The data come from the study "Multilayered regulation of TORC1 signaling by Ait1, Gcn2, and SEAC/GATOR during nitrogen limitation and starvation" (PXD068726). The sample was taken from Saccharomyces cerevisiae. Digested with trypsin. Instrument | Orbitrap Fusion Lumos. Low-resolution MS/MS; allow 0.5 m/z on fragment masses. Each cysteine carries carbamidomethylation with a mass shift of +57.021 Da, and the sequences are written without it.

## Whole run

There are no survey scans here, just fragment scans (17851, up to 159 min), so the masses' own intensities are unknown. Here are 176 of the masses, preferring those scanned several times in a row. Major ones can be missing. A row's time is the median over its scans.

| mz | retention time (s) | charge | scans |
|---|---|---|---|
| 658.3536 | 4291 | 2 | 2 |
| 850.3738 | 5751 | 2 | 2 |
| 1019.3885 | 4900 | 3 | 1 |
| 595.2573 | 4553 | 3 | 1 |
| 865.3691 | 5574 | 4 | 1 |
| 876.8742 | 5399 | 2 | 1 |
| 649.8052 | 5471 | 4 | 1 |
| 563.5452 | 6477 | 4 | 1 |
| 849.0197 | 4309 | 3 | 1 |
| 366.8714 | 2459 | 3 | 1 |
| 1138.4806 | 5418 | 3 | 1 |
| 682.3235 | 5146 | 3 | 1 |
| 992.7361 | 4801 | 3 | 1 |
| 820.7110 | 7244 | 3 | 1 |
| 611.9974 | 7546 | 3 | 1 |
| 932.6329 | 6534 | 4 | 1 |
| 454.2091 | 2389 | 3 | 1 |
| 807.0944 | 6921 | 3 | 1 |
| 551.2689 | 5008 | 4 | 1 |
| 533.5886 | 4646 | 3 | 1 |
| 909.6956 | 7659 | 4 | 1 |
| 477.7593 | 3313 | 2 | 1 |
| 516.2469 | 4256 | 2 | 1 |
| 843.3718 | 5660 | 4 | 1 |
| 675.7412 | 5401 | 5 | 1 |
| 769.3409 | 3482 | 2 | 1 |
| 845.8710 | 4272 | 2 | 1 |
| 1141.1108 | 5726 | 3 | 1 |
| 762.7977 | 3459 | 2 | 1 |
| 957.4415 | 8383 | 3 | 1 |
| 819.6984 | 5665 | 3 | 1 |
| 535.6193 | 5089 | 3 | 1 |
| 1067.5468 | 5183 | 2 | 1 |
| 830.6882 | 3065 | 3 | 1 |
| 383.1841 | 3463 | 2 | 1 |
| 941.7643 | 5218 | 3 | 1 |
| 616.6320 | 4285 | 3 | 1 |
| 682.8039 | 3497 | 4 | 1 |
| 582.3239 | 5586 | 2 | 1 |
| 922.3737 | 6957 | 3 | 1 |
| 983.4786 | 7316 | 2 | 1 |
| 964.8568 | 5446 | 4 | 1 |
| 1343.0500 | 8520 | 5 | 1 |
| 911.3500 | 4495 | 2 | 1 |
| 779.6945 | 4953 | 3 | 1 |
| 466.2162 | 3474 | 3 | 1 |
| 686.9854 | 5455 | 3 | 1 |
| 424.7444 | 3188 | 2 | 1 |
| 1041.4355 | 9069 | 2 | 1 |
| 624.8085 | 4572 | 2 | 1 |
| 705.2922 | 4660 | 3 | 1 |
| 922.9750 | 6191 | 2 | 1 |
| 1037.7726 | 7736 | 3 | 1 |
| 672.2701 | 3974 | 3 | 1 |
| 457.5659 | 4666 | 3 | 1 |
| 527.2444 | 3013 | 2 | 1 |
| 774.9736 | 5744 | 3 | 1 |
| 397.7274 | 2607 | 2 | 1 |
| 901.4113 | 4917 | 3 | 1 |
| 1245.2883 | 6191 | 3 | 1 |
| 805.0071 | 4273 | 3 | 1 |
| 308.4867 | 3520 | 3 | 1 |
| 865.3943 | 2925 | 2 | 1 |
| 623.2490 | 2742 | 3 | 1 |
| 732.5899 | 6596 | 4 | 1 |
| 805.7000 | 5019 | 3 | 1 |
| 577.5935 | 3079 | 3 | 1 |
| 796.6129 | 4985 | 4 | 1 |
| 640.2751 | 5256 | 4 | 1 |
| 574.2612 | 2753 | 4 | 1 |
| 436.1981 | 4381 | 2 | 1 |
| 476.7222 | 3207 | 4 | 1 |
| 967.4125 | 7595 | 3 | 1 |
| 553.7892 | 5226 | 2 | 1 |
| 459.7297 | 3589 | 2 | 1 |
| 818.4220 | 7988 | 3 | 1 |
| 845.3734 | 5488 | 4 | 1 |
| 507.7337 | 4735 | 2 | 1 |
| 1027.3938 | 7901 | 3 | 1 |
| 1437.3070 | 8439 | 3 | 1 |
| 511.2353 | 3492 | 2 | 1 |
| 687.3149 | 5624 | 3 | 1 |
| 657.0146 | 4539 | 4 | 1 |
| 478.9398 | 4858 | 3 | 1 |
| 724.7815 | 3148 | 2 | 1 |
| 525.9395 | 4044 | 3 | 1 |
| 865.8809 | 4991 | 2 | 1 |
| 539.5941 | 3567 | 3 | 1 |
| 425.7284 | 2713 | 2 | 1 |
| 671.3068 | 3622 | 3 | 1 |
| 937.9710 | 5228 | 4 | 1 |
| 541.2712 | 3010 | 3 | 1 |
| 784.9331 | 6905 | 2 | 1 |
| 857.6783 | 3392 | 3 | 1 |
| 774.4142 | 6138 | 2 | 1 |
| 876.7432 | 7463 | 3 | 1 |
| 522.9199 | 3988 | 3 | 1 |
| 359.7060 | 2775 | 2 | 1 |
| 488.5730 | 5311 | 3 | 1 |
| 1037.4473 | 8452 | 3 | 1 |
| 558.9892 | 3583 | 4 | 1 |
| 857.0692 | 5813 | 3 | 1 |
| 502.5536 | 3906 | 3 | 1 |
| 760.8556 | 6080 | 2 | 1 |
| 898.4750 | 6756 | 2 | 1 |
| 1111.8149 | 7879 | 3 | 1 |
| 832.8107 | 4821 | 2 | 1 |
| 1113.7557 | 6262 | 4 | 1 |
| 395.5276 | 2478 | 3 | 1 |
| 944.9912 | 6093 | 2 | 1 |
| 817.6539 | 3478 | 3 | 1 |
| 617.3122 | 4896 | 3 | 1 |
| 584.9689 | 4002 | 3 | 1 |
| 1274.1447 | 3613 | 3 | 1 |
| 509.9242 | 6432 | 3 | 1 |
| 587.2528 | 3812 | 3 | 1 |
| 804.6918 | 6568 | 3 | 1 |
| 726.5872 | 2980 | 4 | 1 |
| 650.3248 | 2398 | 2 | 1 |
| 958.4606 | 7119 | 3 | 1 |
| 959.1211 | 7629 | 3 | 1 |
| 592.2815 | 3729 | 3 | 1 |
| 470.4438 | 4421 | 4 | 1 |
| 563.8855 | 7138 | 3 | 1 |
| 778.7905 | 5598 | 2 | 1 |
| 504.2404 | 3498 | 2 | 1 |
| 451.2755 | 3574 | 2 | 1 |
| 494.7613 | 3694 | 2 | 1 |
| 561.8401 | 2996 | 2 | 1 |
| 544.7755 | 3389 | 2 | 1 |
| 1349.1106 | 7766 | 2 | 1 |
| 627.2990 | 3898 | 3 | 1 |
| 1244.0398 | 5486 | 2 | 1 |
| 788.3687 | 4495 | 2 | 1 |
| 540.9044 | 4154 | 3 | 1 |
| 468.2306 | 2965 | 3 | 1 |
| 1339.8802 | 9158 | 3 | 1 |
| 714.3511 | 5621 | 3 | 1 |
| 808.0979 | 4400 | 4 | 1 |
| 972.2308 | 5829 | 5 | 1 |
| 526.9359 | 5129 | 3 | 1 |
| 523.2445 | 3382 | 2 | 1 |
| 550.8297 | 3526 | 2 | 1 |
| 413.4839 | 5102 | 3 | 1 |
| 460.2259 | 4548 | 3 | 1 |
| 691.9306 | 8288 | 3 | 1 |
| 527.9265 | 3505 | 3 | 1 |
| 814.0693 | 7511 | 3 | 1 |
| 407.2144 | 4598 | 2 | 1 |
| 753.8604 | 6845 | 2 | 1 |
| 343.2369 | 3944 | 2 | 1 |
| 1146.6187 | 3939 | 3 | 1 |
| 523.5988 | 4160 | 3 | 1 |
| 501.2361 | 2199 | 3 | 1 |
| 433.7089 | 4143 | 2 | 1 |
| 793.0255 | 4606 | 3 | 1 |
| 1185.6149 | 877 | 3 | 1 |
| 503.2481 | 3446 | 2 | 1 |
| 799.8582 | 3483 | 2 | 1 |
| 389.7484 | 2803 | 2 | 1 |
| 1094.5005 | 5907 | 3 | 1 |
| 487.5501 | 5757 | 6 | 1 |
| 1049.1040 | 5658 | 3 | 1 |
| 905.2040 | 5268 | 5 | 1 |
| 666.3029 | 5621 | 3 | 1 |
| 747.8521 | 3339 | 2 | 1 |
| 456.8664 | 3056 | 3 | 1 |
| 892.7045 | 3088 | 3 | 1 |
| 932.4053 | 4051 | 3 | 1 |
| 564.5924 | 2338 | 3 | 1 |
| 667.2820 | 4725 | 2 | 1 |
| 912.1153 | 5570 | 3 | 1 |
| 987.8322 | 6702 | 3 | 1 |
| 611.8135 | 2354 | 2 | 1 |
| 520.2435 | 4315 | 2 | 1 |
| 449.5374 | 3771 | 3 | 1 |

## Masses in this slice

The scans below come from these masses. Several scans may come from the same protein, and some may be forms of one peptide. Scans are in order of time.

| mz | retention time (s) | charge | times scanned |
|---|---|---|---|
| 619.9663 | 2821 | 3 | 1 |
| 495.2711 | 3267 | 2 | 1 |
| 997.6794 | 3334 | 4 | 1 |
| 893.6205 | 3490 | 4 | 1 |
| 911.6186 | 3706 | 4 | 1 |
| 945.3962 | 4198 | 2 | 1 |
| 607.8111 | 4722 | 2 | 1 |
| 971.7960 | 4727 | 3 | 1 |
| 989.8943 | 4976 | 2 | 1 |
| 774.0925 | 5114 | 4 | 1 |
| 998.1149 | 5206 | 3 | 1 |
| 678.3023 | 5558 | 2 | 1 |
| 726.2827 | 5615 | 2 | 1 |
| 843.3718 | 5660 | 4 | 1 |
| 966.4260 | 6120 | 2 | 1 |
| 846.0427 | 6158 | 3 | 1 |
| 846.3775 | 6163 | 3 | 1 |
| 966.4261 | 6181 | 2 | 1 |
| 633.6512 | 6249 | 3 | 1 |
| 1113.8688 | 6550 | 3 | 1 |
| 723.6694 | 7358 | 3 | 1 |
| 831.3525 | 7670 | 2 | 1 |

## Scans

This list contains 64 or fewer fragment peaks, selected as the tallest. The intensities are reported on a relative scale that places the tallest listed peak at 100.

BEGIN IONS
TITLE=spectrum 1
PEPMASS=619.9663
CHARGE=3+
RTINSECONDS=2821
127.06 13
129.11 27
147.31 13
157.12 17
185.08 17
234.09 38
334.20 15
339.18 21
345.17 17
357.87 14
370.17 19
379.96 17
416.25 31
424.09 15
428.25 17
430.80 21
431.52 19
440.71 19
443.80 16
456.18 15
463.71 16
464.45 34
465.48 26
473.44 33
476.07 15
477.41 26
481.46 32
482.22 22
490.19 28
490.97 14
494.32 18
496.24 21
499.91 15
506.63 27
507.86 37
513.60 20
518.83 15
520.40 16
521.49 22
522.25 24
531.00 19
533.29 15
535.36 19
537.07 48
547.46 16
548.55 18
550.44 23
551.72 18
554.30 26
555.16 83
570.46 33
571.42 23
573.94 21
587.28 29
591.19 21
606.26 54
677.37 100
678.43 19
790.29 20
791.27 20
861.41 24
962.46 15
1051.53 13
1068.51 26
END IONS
Annotation: 677.37 -> y7 | 606.26 -> y6 | 234.09 -> y2 | 481.46 -> y10^2 | 490.19 -> b9-18^2 | 129.11 -> y1-18 | 1068.51 -> b10 | 861.41 -> y9 | 339.18 -> y7^2 or b6-18^2 | 591.19 -> b11^2 or b5-17 | 791.27 -> b7-18 | 790.29 -> y8 | 431.52 -> y9^2 | 678.43 -> y7 13C | 494.32 -> b4 | 345.17 -> y3-18 | 962.46 -> y10
ID: QHNNNSNSTAIAATAESK, 0.99
Source protein: Ubiquitin carboxyl-terminal hydrolase 10 (UBP10, P53874)

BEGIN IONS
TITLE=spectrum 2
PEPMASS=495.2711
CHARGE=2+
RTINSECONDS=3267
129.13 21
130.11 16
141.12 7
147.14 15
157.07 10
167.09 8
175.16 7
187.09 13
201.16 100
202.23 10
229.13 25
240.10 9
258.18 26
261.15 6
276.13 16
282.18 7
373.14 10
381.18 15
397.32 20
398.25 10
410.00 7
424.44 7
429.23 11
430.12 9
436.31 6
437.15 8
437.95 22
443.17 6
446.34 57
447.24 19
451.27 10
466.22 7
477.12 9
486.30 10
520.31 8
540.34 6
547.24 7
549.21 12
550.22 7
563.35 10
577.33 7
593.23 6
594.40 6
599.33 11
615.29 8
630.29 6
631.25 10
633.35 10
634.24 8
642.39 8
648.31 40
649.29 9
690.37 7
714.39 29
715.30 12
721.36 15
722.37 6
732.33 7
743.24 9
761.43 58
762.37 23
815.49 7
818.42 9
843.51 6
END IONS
Annotation: 201.16 -> a2 | 761.43 -> y6 | 648.31 -> y5 | 714.39 -> b6 | 258.18 -> y2-18 | 229.13 -> b2 | 762.37 -> y6 13C | 437.95 -> y7^2 | 129.13 -> y1-18 | 276.13 -> y2 | 147.14 -> y1 | 381.18 -> y6^2 | 715.30 -> b6 13C | 599.33 -> b5 | 486.30 -> prec-18^2 | 373.14 -> y3-18 | 649.29 -> y5 13C | 815.49 -> a7 | 547.24 -> y4 | 443.17 -> b4 | 843.51 -> b7 | 630.29 -> y5-18
ID: DLLTRDEK, 0.99
Source protein: Small ribosomal subunit protein uS4B (RPS9B, P05755) (or a close relative)

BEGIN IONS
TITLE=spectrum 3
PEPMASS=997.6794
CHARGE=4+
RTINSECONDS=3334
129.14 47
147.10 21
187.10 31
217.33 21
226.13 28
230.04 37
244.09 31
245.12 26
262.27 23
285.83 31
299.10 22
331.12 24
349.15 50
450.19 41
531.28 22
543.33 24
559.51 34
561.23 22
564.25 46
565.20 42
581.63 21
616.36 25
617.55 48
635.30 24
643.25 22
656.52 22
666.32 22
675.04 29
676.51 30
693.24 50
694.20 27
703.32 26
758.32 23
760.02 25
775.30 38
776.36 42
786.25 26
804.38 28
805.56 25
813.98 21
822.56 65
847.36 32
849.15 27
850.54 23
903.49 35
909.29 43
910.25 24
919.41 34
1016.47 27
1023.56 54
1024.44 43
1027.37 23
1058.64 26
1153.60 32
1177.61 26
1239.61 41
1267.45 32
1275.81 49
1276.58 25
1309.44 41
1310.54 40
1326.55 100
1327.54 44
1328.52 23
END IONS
Annotation: 1326.55 -> y12 | 822.56 -> y7 | 1023.56 -> y9 | 693.24 -> y6 | 349.15 -> y3 | 617.55 -> b11^2 | 129.14 -> y1-18 | 564.25 -> y5 | 1327.54 -> y12 13C | 909.29 -> y8 | 1024.44 -> y9 13C | 1239.61 -> y11 | 450.19 -> y4 | 775.30 -> b7 | 903.49 -> b8 | 919.41 -> y25^3 | 1153.60 -> b21^2 | 187.10 -> b2 | 675.04 -> b12^2 | 804.38 -> y7-18 | 694.20 -> y6 13C | 1177.61 -> y21^2 | 910.25 -> y8 13C | 331.12 -> y3-18 | 1027.37 -> y18^2 or b28^3 | 262.27 -> y2 | 850.54 -> b23^3 | 531.28 -> b5 | 147.10 -> y1
ID: VSTKDDEQSNEDNATANN[Deamidated]QKDENISSENSEENTSDK, 0.25 or VSTKDDEQSNEDNATAN[Deamidated]NQKDENISSENSEENTSDK, 0.20 or VSTKDDEQSNEDNATANNQKDENISSEN[Deamidated]SEENTSDK, 0.15 or VSTKDDEQSNEDNATANNQ[Deamidated]KDENISSENSEENTSDK, 0.10
Source protein: Mitochondrial intermembrane space import and assembly protein 40 (MIA40, P36046), if the peptide is right

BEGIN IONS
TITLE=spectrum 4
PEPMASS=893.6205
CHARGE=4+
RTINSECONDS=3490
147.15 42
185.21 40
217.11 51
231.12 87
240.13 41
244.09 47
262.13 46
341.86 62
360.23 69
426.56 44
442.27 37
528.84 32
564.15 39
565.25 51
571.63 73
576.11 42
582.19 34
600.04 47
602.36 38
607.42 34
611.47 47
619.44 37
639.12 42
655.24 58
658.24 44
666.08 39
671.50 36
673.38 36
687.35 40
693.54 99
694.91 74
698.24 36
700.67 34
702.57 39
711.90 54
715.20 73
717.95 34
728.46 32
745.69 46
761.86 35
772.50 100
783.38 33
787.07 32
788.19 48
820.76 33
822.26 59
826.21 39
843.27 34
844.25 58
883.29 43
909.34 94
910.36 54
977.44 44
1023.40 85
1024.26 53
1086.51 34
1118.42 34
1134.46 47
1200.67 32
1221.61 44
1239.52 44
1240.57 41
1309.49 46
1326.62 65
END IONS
Annotation: 693.54 -> y6 | 909.34 -> y8 | 231.12 -> b2 | 1023.40 -> y9 | 360.23 -> b3 | 1326.62 -> y12 | 822.26 -> y7 | 910.36 -> y8 13C | 1024.26 -> y9 13C | 262.13 -> y2 | 1239.52 -> y11 | 147.15 -> y1 | 1240.57 -> y11 13C | 564.15 -> y5 | 1118.42 -> b10
ID: DDEQSNEDNATANNQKDENISSENSEENTSDK, 0.90
Source protein: Mitochondrial intermembrane space import and assembly protein 40 (MIA40, P36046)

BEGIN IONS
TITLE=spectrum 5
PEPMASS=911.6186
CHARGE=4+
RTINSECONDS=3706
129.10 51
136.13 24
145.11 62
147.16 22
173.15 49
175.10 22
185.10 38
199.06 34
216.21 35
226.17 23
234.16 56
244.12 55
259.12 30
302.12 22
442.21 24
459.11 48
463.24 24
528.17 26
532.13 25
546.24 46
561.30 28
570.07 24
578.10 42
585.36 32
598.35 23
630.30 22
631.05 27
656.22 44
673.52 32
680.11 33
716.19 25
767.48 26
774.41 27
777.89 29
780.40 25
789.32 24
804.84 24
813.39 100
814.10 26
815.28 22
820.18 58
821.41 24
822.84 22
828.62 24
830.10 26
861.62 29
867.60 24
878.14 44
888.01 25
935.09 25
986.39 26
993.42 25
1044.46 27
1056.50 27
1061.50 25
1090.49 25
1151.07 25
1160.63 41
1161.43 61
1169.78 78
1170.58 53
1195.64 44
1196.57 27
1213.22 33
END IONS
Annotation: 1169.78 -> y21^2 | 145.11 -> a2 | 1161.43 -> b22^2 | 234.16 -> y2 | 129.10 -> y1-18 | 173.15 -> b2 | 1195.64 -> y11 | 878.14 -> y16^2 | 578.10 -> y5 | 673.52 -> b6 | 561.30 -> y5-17 | 1196.57 -> y11 13C | 780.40 -> y21^3 | 1090.49 -> b11 | 888.01 -> b17^2 | 993.42 -> y9 | 463.24 -> y4 | 598.35 -> y11^2 | 302.12 -> b3 | 175.10 -> y3^2 | 147.16 -> y1
ID: TAEEELSSGGEQSPENEDDNDSKSDENGDDNDSK, 0.85 or TAEEELSSGGEQSPENEDDNNSKSDENGDDNDSK selected as M+1, 0.15
Source protein: Mitochondrial intermembrane space import and assembly protein 40 (MIA40, P36046) (or a close relative)

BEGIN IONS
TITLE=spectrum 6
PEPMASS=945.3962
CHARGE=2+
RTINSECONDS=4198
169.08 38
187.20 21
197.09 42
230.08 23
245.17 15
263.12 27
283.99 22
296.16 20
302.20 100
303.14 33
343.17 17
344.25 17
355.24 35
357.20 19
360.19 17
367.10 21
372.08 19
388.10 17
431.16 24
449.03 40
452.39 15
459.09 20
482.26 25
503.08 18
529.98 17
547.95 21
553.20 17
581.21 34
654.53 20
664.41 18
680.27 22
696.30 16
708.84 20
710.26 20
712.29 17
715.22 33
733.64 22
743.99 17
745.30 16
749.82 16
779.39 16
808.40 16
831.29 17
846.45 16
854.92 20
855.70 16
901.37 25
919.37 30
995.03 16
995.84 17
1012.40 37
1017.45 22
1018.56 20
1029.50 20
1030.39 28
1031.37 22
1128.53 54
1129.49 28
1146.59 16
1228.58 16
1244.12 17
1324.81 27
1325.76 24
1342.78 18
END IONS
Annotation: 302.20 -> b3 | 449.03 -> b4 | 169.08 -> b2-18 | 919.37 -> y9-98 | 431.16 -> b4-18 | 1017.45 -> y9 | 283.99 -> b3-18 | 187.20 -> b2 | 296.16 -> y2-18 | 1342.78 -> y13-98 | 831.29 -> y7 | 1146.59 -> y11-98
ID: ADDM[Oxidation]PVVQADNQTSSS[Phospho]K selected as M+1, 0.40 or ADDM[Oxidation]PVVQADNQTSS[Phospho]SK selected as M+1, 0.20 or ADDM[Oxidation]PVVQADNQTS[Phospho]SSK selected as M+1, 0.15 or ADDM[Oxidation]PVVQADNQT[Phospho]SSSK selected as M+1, 0.05
Source protein: Vacuolar basic amino acid transporter 4 (VBA4, Q04602)

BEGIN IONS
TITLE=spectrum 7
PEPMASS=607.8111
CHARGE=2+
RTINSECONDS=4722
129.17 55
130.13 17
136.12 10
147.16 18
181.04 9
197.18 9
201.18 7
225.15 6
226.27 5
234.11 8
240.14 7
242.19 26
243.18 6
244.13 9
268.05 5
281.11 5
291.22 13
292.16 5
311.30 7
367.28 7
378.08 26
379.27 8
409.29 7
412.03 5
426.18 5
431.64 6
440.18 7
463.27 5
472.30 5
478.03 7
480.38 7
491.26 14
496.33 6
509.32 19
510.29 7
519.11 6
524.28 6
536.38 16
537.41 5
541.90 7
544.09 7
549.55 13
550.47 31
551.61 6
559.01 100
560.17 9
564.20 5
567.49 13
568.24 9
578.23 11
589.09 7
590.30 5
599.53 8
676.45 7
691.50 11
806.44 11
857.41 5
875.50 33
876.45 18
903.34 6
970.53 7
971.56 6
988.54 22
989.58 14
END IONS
Annotation: 559.01 -> prec-98^2 | 129.17 -> y1-18 | 875.50 -> y9-98 | 378.08 -> y4 | 242.19 -> b2 | 988.54 -> y10-98 | 876.45 -> y9-98 13C | 147.16 -> y1 | 989.58 -> y10-98 13C | 491.26 -> y5 | 291.22 -> y3 | 806.44 -> y8 | 578.23 -> y6 | 691.50 -> y7 | 234.11 -> y2 | 379.27 -> y4 13C | 311.30 -> b3-98 | 970.53 -> b10-98 | 409.29 -> b3 | 225.15 -> b2-17 | 524.28 -> b4 | 426.18 -> b4-98
ID: KLS[Phospho]DLSLSGSK, 0.99
Source protein: Bud emergence protein 1 (BEM1, P29366)

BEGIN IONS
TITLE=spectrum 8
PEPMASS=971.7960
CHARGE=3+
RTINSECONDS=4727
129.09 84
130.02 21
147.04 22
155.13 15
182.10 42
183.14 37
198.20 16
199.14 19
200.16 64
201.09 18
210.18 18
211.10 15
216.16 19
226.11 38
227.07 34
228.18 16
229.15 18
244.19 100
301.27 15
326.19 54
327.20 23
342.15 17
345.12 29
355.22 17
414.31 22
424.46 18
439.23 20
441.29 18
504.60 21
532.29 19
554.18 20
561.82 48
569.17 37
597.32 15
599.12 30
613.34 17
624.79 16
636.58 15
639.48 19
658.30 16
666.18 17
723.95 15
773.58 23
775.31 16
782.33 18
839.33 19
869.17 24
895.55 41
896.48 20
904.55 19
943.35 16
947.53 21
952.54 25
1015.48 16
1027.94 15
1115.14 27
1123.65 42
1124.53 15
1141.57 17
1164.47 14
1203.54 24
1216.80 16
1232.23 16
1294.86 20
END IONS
Annotation: 244.19 -> y2 | 129.09 -> y1-18 | 200.16 -> a2 | 561.82 -> b11-98^2 | 1123.65 -> y20^2 | 895.55 -> y16-18^2 or y24^3 | 226.11 -> y2-18 | 569.17 -> b6-98 | 345.12 -> y3 | 1203.54 -> b11-17 | 147.04 -> y1 | 904.55 -> y8 or y16^2 | 441.29 -> b5-98 | 666.18 -> b7-98 | 775.31 -> y7 or b14^2 | 1015.48 -> y9-17 | 723.95 -> y13-18^2
ID: QVGSS[Phospho]KPEVIDLDTESDQESTNKTPK selected as M+1, 0.80
Source protein: Replication factor C subunit 1 (RFC1, P38630), if the peptide is right

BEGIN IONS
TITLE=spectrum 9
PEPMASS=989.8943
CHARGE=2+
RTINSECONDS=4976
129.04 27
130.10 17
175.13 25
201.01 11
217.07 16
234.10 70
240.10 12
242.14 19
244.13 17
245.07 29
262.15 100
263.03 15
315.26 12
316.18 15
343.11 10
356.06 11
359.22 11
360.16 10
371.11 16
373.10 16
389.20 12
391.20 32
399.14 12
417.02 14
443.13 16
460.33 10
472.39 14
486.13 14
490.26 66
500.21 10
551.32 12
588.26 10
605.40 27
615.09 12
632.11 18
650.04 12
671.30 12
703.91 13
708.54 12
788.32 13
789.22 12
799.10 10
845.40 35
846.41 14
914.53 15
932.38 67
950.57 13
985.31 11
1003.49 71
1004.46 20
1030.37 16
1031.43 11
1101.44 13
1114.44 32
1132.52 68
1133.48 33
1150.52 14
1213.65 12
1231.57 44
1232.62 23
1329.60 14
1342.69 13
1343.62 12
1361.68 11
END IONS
Annotation: 262.15 -> y2 or b2 | 1003.49 -> y10-98 | 234.10 -> a2 | 1132.52 -> y11-98 | 932.38 -> y9-98 | 490.26 -> y4 | 1231.57 -> y12-98 | 845.40 -> y8-98 | 1133.48 -> y11-98 13C | 391.20 -> y3 | 245.07 -> b2-17 | 605.40 -> y5 | 175.13 -> y1 | 1232.62 -> y12-98 13C | 1004.46 -> y10-98 13C | 244.13 -> b2-18 or y2-18 | 1030.37 -> y9 | 846.41 -> y8-98 13C | 1329.60 -> y12 | 1101.44 -> y10 | 788.32 -> y7-98 | 551.32 -> y10^2 | 359.22 -> b3-18 | 1031.43 -> y9 13C | 588.26 -> y5-17
ID: NFDGSEVEASGNS[Phospho]DVESR, 0.70 or NFDGSEVEAS[Phospho]GNSDVESR, 0.25
Source protein: Ubiquitin-like-specific protease 1 (ULP1, Q02724)

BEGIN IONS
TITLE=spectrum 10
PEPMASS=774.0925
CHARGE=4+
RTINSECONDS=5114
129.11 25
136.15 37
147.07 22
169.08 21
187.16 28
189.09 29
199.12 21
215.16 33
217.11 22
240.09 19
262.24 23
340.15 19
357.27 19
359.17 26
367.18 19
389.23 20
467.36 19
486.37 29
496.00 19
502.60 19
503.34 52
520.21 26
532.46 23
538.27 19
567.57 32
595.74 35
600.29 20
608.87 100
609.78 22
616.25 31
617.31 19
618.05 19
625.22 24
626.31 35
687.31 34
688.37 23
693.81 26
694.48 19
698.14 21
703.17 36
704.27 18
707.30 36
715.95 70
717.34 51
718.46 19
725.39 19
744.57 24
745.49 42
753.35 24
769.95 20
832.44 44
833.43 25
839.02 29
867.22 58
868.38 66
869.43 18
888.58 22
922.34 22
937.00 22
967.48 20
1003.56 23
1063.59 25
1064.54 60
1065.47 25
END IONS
Annotation: 503.34 -> y4 | 717.34 -> y6 | 832.44 -> y7 | 136.15 -> immonium Y | 616.25 -> y5 | 189.09 -> b2 | 839.02 -> y15^2 | 359.17 -> y6^2 | 833.43 -> y7 13C | 129.11 -> y1-18 | 1003.56 -> b18-98^2 | 147.07 -> y1 | 888.58 -> y16^2 | 389.23 -> y3 | 718.46 -> y6 13C | 496.00 -> y9^2 | 467.36 -> y8^2
ID: STSS[Phospho]NHFTNVYVHDGDFDGTDTINNKK, 0.45 or STSSNHFT[Phospho]NVYVHDGDFDGTDTINNKK, 0.25 or STSSNHFTNVY[Phospho]VHDGDFDGTDTINNKK, 0.20
Source protein: SRP-independent targeting protein 1 (SND1, Q04007)

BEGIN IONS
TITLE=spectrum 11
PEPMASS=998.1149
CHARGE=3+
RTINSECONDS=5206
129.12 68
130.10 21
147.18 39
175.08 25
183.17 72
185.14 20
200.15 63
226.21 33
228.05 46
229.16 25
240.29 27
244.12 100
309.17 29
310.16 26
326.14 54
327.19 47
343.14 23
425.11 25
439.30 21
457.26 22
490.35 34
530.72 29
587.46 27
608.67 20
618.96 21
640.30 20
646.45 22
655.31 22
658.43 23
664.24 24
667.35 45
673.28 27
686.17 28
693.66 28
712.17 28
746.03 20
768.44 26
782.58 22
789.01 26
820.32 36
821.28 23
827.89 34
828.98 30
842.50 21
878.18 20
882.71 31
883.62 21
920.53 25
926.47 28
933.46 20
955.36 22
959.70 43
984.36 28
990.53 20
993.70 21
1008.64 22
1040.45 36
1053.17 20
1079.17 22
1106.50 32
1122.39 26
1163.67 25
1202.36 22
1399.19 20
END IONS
Annotation: 244.12 -> y2 | 129.12 -> y1-18 | 200.15 -> a2 | 228.05 -> b2 | 667.35 -> y5 | 147.18 -> y1 | 226.21 -> y2-18 | 984.36 -> y8 | 673.28 -> y12-98^2 | 768.44 -> y6 | 1163.67 -> b21^2 | 425.11 -> y3 | 343.14 -> b7^2
ID: QVGSSKPEVIDLDT[Phospho]ESDQESTNKT[Phospho]PK, 0.25 or QVGSSKPEVIDLDTESDQES[Phospho]TNKT[Phospho]PK, 0.20 or QVGSS[Phospho]KPEVIDLDTESDQESTNKT[Phospho]PK, 0.15 or QVGSSKPEVIDLDTES[Phospho]DQESTNKT[Phospho]PK, 0.10
Source protein: Replication factor C subunit 1 (RFC1, P38630), if the peptide is right

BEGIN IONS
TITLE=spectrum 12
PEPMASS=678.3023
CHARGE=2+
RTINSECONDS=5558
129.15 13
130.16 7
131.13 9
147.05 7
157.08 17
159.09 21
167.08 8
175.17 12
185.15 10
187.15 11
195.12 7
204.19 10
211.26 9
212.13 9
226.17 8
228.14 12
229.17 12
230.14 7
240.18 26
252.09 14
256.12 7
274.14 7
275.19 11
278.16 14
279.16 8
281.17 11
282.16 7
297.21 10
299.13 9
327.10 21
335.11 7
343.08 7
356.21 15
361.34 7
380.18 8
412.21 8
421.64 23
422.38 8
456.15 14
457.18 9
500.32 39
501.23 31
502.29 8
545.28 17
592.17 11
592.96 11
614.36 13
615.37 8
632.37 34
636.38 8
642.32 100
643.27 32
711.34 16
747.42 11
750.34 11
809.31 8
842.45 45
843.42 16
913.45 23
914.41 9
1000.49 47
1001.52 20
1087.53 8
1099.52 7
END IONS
Annotation: 642.32 -> y5 | 1000.49 -> y9-98 | 842.45 -> y7-98 | 643.27 -> y5 13C | 240.18 -> b3-18 | 913.45 -> y8-98 | 327.10 -> b4-18 | 159.09 -> b2 | 1001.52 -> y9-98 13C | 157.08 -> y1-18 | 545.28 -> y4 | 711.34 -> y6-98 | 843.42 -> y7-98 13C | 356.21 -> y6-98^2 | 175.17 -> y1 | 914.41 -> y8-98 13C | 131.13 -> a2 | 809.31 -> y6 | 1099.52 -> y10-98 | 335.11 -> y2
ID: ASVSAMS[Phospho]PPLCR, 0.99
Source protein: Vacuolar basic amino acid transporter VSB1 (VSB1, P53273)

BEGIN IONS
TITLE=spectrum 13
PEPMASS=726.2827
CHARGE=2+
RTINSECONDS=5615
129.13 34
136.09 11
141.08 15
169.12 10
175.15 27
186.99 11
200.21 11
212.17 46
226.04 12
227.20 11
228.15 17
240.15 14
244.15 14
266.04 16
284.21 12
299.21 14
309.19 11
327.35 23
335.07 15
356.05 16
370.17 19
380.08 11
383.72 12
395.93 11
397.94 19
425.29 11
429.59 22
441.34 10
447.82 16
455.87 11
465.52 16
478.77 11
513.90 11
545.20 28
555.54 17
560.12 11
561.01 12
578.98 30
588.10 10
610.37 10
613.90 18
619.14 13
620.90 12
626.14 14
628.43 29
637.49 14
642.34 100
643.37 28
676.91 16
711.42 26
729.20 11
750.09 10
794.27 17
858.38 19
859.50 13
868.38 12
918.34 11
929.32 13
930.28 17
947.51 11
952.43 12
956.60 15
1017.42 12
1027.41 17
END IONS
Relative to scan 12, the neutral mass is about 95.96 Da heavier. Recurring here: that scan's y1, y2 and y5.
Annotation: 642.34 -> y5 | 643.37 -> y5 13C | 545.20 -> y4 or b6-98 | 175.15 -> y1 | 711.42 -> y6-98 | 858.38 -> y7-98 | 1027.41 -> y8 | 141.08 -> b2-98 | 335.07 -> y2 | 240.15 -> b3-98 | 859.50 -> y7-98 13C | 929.32 -> y8-98 | 425.29 -> b4 | 478.77 -> y7^2
ID: AS[Phospho]VSAM[Oxidation]S[Phospho]PPLCR, 0.85 or ASVS[Phospho]AM[Oxidation]S[Phospho]PPLCR, 0.15
Source protein: Vacuolar basic amino acid transporter VSB1 (VSB1, P53273)

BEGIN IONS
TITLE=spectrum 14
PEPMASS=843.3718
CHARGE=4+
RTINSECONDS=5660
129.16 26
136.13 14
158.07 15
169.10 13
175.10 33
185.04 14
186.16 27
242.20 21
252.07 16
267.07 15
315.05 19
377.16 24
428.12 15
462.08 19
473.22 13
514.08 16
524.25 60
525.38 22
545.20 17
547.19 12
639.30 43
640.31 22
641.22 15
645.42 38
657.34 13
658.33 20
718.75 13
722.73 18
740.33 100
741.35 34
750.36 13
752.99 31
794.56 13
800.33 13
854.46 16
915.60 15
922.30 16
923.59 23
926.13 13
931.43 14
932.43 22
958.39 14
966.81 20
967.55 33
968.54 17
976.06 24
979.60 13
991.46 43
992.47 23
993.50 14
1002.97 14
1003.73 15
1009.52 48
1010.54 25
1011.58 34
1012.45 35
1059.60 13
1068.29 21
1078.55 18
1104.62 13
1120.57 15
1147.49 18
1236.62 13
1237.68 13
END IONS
Annotation: 740.33 -> y6 | 524.25 -> y4 | 1009.52 -> y9-98 | 639.30 -> y5 | 741.35 -> y6 13C | 1011.58 -> b19^2 | 175.10 -> y1 | 186.16 -> b2 | 1010.54 -> y9-98 13C | 976.06 -> b18^2 | 377.16 -> y3 | 923.59 -> b17-18^2 | 525.38 -> y4 13C | 932.43 -> b17^2 | 1068.29 -> b20^2 | 658.33 -> b6 | 315.05 -> b3 | 545.20 -> b5 | 158.07 -> a2 or y1-17 | 169.10 -> b2-17
ID: ANEDDLKPPSQHEACGNSALQSS[Phospho]ITDFSDR selected as M+1, 0.80 or ANEDDLKPPSQHEACGNSALQS[Phospho]SITDFSDR selected as M+1, 0.15
Source protein: Vacuolar basic amino acid transporter 4 (VBA4, Q04602)

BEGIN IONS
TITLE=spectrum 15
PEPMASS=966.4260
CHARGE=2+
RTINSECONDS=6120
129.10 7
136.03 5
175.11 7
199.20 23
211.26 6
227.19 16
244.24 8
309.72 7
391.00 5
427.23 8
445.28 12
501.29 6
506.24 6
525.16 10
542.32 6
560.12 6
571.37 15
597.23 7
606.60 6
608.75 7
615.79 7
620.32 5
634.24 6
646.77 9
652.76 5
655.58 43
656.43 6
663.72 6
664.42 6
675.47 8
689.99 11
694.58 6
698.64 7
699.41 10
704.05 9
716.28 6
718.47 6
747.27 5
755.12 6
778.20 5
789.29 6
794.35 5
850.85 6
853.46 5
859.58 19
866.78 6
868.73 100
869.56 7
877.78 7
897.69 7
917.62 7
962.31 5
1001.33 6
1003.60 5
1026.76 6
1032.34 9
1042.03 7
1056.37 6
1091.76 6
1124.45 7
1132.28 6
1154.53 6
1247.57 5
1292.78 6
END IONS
Annotation: 655.58 -> y11-98^2 | 199.20 -> a2 | 227.19 -> b2 | 445.28 -> y3 | 675.47 -> y5 | 175.11 -> y1 | 1124.45 -> b10-18 | 664.42 -> b7-98 | 542.32 -> y4-18 | 1003.60 -> y8 | 853.46 -> y14^2
ID: LLLSPAS[Phospho]S[Phospho]NVDDDRNR, 0.80 or LLLS[Phospho]PASS[Phospho]NVDDDRNR, 0.10 or LLLS[Phospho]PAS[Phospho]SNVDDDRNR, 0.05
Source protein: Vacuolar basic amino acid transporter VSB1 (VSB1, P53273)

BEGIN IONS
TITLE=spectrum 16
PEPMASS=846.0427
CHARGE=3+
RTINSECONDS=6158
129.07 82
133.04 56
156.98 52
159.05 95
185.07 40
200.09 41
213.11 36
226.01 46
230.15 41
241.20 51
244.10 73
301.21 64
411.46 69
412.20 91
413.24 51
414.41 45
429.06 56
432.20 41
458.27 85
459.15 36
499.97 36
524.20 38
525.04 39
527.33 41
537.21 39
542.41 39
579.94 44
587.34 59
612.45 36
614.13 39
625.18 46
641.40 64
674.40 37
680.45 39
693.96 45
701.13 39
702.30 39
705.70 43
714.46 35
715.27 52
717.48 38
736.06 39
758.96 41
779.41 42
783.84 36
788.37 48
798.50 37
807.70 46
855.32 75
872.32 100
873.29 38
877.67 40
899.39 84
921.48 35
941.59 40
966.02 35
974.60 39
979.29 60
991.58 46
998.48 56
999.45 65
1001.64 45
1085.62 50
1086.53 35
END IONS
Annotation: 872.32 -> b8 | 458.27 -> y4 | 899.39 -> b16^2 or y8-98 | 129.07 -> y1-18 | 429.06 -> b4 | 625.18 -> y5 | 873.29 -> b8 13C | 459.15 -> y4 13C
ID: QTAQLSNEFCSSSVEENS[Phospho]PTIK, 0.90
Source protein: Vacuolar basic amino acid transporter VSB1 (VSB1, P53273)

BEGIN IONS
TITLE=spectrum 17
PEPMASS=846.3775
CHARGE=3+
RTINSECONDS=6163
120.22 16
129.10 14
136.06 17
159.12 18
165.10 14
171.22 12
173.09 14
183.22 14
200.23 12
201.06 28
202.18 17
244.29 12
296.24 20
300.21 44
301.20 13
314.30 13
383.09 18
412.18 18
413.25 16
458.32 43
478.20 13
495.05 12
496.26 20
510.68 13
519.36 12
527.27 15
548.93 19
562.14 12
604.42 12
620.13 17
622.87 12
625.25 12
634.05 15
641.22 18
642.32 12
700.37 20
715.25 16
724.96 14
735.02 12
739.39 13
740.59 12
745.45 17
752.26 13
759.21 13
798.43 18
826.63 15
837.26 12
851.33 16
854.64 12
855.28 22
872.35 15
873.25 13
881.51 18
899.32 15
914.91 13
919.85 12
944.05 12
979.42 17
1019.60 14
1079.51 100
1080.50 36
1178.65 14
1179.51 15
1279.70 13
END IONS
Annotation: 1079.51 -> b19-18^2 or y9-17 | 458.32 -> y4 | 548.93 -> y9^2 | 412.18 -> b4-17 | 641.22 -> y6-98 | 979.42 -> y8-18 | 120.22 -> immonium F | 851.33 -> y7-17 | 527.27 -> y5-98 | 872.35 -> b8 | 899.32 -> b16^2 or y8-98 | 1179.51 -> b10 | 634.05 -> b11^2 | 1019.60 -> b9 | 129.10 -> y1-18 | 739.39 -> y6 | 759.21 -> y13^2 | 625.25 -> y5
ID: QTAQLSNEFCSSSVEENS[Phospho]PTIK selected as M+1, 0.85
Source protein: Vacuolar basic amino acid transporter VSB1 (VSB1, P53273)

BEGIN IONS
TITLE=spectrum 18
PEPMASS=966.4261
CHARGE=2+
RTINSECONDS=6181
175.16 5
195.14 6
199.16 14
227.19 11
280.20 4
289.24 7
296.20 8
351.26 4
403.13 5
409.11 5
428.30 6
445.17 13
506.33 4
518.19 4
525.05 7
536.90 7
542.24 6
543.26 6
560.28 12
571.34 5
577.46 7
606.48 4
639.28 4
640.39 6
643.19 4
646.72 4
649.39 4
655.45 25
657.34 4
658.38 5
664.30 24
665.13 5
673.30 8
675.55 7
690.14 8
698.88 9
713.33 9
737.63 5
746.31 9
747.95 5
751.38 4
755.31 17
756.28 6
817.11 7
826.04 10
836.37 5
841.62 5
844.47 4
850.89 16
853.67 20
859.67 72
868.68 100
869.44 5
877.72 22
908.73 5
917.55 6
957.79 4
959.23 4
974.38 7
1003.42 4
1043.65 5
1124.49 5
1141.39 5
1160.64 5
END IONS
Annotation: 664.30 -> y12-98^2 | 853.67 -> y14^2 | 199.16 -> a2 | 445.17 -> y3 | 560.28 -> y4 | 227.19 -> b2 | 713.33 -> y12^2 | 289.24 -> y2 | 577.46 -> b6-98 | 428.30 -> y3-17 | 542.24 -> y4-18 | 1124.49 -> b10-18 | 1043.65 -> b9 | 175.16 -> y1 | 506.33 -> b5-98 | 1003.42 -> y8
ID: LLLS[Phospho]PAS[Phospho]SNVDDDRNR, 0.60 or LLLS[Phospho]PASS[Phospho]NVDDDRNR, 0.30 or LLLSPAS[Phospho]S[Phospho]NVDDDRNR, 0.05
Source protein: Vacuolar basic amino acid transporter VSB1 (VSB1, P53273)

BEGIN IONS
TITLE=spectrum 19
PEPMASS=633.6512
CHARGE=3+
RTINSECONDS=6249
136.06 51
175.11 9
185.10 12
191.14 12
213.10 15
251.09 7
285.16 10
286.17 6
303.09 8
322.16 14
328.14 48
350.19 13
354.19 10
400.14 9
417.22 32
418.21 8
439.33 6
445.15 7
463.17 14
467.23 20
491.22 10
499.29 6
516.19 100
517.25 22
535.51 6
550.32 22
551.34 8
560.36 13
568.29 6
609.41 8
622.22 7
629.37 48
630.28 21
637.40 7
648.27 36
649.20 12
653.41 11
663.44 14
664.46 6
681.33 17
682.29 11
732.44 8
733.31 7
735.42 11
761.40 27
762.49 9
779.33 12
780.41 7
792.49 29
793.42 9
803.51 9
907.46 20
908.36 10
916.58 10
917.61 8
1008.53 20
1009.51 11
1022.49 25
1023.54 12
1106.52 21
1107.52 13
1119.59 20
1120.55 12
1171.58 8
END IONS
Annotation: none
ID: unknown

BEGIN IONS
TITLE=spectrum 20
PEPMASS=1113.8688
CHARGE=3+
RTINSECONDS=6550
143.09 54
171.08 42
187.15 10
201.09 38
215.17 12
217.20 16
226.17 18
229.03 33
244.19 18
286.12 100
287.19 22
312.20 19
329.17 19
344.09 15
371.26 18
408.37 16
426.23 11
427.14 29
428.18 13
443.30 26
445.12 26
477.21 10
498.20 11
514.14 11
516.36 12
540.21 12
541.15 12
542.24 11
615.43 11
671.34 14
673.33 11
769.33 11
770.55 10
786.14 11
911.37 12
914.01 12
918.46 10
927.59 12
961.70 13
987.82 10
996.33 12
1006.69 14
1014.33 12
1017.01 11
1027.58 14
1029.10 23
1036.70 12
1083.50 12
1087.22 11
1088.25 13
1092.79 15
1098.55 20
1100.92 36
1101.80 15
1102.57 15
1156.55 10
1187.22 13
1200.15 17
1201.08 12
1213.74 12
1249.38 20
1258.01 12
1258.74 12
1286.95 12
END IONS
Annotation: 286.12 -> b3 | 143.09 -> a2 | 171.08 -> b2 | 1100.92 -> y19^2 | 427.14 -> y3 | 443.30 -> y4-98 | 1098.55 -> y10-98 | 1249.38 -> y22^2 | 329.17 -> y3-98 | 1200.15 -> y22-98^2 | 671.34 -> y6-98 | 911.37 -> y16^2 | 541.15 -> y4 | 1213.74 -> y21^2 | 615.43 -> b6 | 514.14 -> b5 | 769.33 -> y6
ID: AVDIDTIDAQPLHEGPKIDDSPQDEVNS[Phospho]IK, 0.98
Source protein: Vacuolar basic amino acid transporter 4 (VBA4, Q04602)

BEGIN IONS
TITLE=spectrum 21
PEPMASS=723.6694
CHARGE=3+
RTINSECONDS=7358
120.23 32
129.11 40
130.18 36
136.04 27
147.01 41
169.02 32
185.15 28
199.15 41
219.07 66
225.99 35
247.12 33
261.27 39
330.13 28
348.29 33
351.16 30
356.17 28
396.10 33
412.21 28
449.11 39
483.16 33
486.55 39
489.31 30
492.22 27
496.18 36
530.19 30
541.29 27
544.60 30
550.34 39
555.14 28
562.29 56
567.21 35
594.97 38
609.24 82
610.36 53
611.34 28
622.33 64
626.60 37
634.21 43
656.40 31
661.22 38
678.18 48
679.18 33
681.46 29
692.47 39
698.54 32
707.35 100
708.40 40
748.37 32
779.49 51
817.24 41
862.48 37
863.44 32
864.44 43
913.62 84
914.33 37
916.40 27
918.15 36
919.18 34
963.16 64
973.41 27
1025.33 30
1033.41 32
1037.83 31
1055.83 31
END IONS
Annotation: 963.16 -> b17-98^2 | 562.29 -> y5 | 147.01 -> y1 | 129.11 -> a1 or y1-18 | 449.11 -> y4 | 261.27 -> y2 | 661.22 -> y6 | 626.60 -> y11^2 | 862.48 -> y8 | 918.15 -> b7 | 496.18 -> y9^2 | 348.29 -> y3 | 120.23 -> immonium F | 748.37 -> y7 | 330.13 -> a3 or y3-18 | 136.04 -> b2^2 | 973.41 -> y9-17 | 541.29 -> b9-98^2
ID: RNSS[Phospho]S[Phospho]LLNFQNSVLTSNK, 0.40 or RNS[Phospho]SS[Phospho]LLNFQNSVLTSNK, 0.40 or RNS[Phospho]S[Phospho]SLLNFQNSVLTSNK, 0.15
Source protein: SRP-independent targeting protein 1 (SND1, Q04007)

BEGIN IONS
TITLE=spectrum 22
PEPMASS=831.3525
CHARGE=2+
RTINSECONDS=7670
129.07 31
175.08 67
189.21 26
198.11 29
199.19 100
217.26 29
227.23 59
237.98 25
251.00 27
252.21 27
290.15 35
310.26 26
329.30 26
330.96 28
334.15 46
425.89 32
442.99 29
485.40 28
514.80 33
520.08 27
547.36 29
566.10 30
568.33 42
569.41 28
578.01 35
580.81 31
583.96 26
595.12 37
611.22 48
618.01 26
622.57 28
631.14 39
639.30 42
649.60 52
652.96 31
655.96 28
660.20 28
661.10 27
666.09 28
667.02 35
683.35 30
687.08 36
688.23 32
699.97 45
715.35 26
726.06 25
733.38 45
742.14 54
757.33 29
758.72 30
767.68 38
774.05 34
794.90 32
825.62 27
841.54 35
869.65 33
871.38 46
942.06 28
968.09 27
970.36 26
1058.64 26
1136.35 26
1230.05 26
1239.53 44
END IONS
Annotation: 199.19 -> a2 | 175.08 -> y1 | 227.23 -> b2 | 733.38 -> y6 | 1239.53 -> b11-18 | 290.15 -> y2 | 485.40 -> y8-18^2 | 520.08 -> y4 | 970.36 -> y8-17 | 1058.64 -> y9 | 715.35 -> y6-18 | 726.06 -> y13-98^2
ID: LLLS[Phospho]PASS[Phospho]NVDDDR, 0.50 or LLLS[Phospho]PAS[Phospho]SNVDDDR, 0.45 or LLLSPAS[Phospho]S[Phospho]NVDDDR, 0.05
Source protein: Vacuolar basic amino acid transporter VSB1 (VSB1, P53273)

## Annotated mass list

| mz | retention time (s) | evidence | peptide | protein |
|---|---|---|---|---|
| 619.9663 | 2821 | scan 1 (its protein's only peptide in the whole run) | QHNNNSNSTAIAATAESK | UBP10 (rests on one peptide) |
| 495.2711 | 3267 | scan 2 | DLLTRDEK | RPS9B (or a close relative) |
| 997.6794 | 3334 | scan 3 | VSTKDDEQSNEDNATANN[Deamidated]QKDENISSENSEENTSDK (only a guess) | MIA40, if the peptide is right |
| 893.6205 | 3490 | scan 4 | DDEQSNEDNATANNQKDENISSENSEENTSDK | MIA40 |
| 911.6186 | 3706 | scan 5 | TAEEELSSGGEQSPENEDDNDSKSDENGDDNDSK | MIA40 (or a close relative) |
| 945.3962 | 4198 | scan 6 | ADDM[Oxidation]PVVQADNQTSSS[Phospho]K selected as M+1 (site uncertain) | VBA4 |
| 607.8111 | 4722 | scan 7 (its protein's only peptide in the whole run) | KLS[Phospho]DLSLSGSK | BEM1 (rests on one peptide) |
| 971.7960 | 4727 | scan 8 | QVGSS[Phospho]KPEVIDLDTESDQESTNKTPK selected as M+1 (uncertain) | RFC1, if the peptide is right |
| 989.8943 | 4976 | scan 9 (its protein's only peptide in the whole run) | NFDGSEVEASGNS[Phospho]DVESR (site uncertain) | ULP1 (rests on one peptide) |
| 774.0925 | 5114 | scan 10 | STSS[Phospho]NHFTNVYVHDGDFDGTDTINNKK (site uncertain) | SND1 |
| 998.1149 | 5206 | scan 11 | QVGSSKPEVIDLDT[Phospho]ESDQESTNKT[Phospho]PK (only a guess) | RFC1, if the peptide is right |
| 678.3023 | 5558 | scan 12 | ASVSAMS[Phospho]PPLCR | VSB1 |
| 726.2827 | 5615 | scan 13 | AS[Phospho]VSAM[Oxidation]S[Phospho]PPLCR (site uncertain) | VSB1 |
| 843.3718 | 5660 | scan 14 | ANEDDLKPPSQHEACGNSALQSS[Phospho]ITDFSDR selected as M+1 (site uncertain) | VBA4 |
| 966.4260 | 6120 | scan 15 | LLLSPAS[Phospho]S[Phospho]NVDDDRNR (site uncertain) | VSB1 |
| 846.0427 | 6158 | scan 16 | QTAQLSNEFCSSSVEENS[Phospho]PTIK | VSB1 |
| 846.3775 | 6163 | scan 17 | QTAQLSNEFCSSSVEENS[Phospho]PTIK selected as M+1 | VSB1 |
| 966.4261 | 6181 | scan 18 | LLLS[Phospho]PAS[Phospho]SNVDDDRNR (site uncertain) | VSB1 |
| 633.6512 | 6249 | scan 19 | unknown | - |
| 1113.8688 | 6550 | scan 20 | AVDIDTIDAQPLHEGPKIDDSPQDEVNS[Phospho]IK | VBA4 |
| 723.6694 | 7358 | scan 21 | RNSS[Phospho]S[Phospho]LLNFQNSVLTSNK (site uncertain) | SND1 |
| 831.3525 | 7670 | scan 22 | LLLS[Phospho]PASS[Phospho]NVDDDR (site uncertain) | VSB1 |

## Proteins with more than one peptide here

- Scans 4 and 5: 2 peptides of Mitochondrial intermembrane space import and assembly protein 40 (MIA40, P36046). These scans cover residues 82-115 and 166-197 of its 403 residues. 1 of the peptides could also come from a close relative. Scan 3 may belong here too.
- Scans 6, 14 and 20: 3 peptides of Vacuolar basic amino acid transporter 4 (VBA4, Q04602). These scans cover residues 79-108, 115-144 and 175-191 of its 768 residues.
- Scans 10 and 21: 2 peptides of SRP-independent targeting protein 1 (SND1, Q04007). These scans cover residues 307-324 and 573-599 of its 877 residues.
- Scans 12, 13, 15, 16, 17, 18 and 22: 4 peptides of Vacuolar basic amino acid transporter VSB1 (VSB1, P53273). These scans cover residues 36-47, 90-111 and 146-161 of its 1036 residues.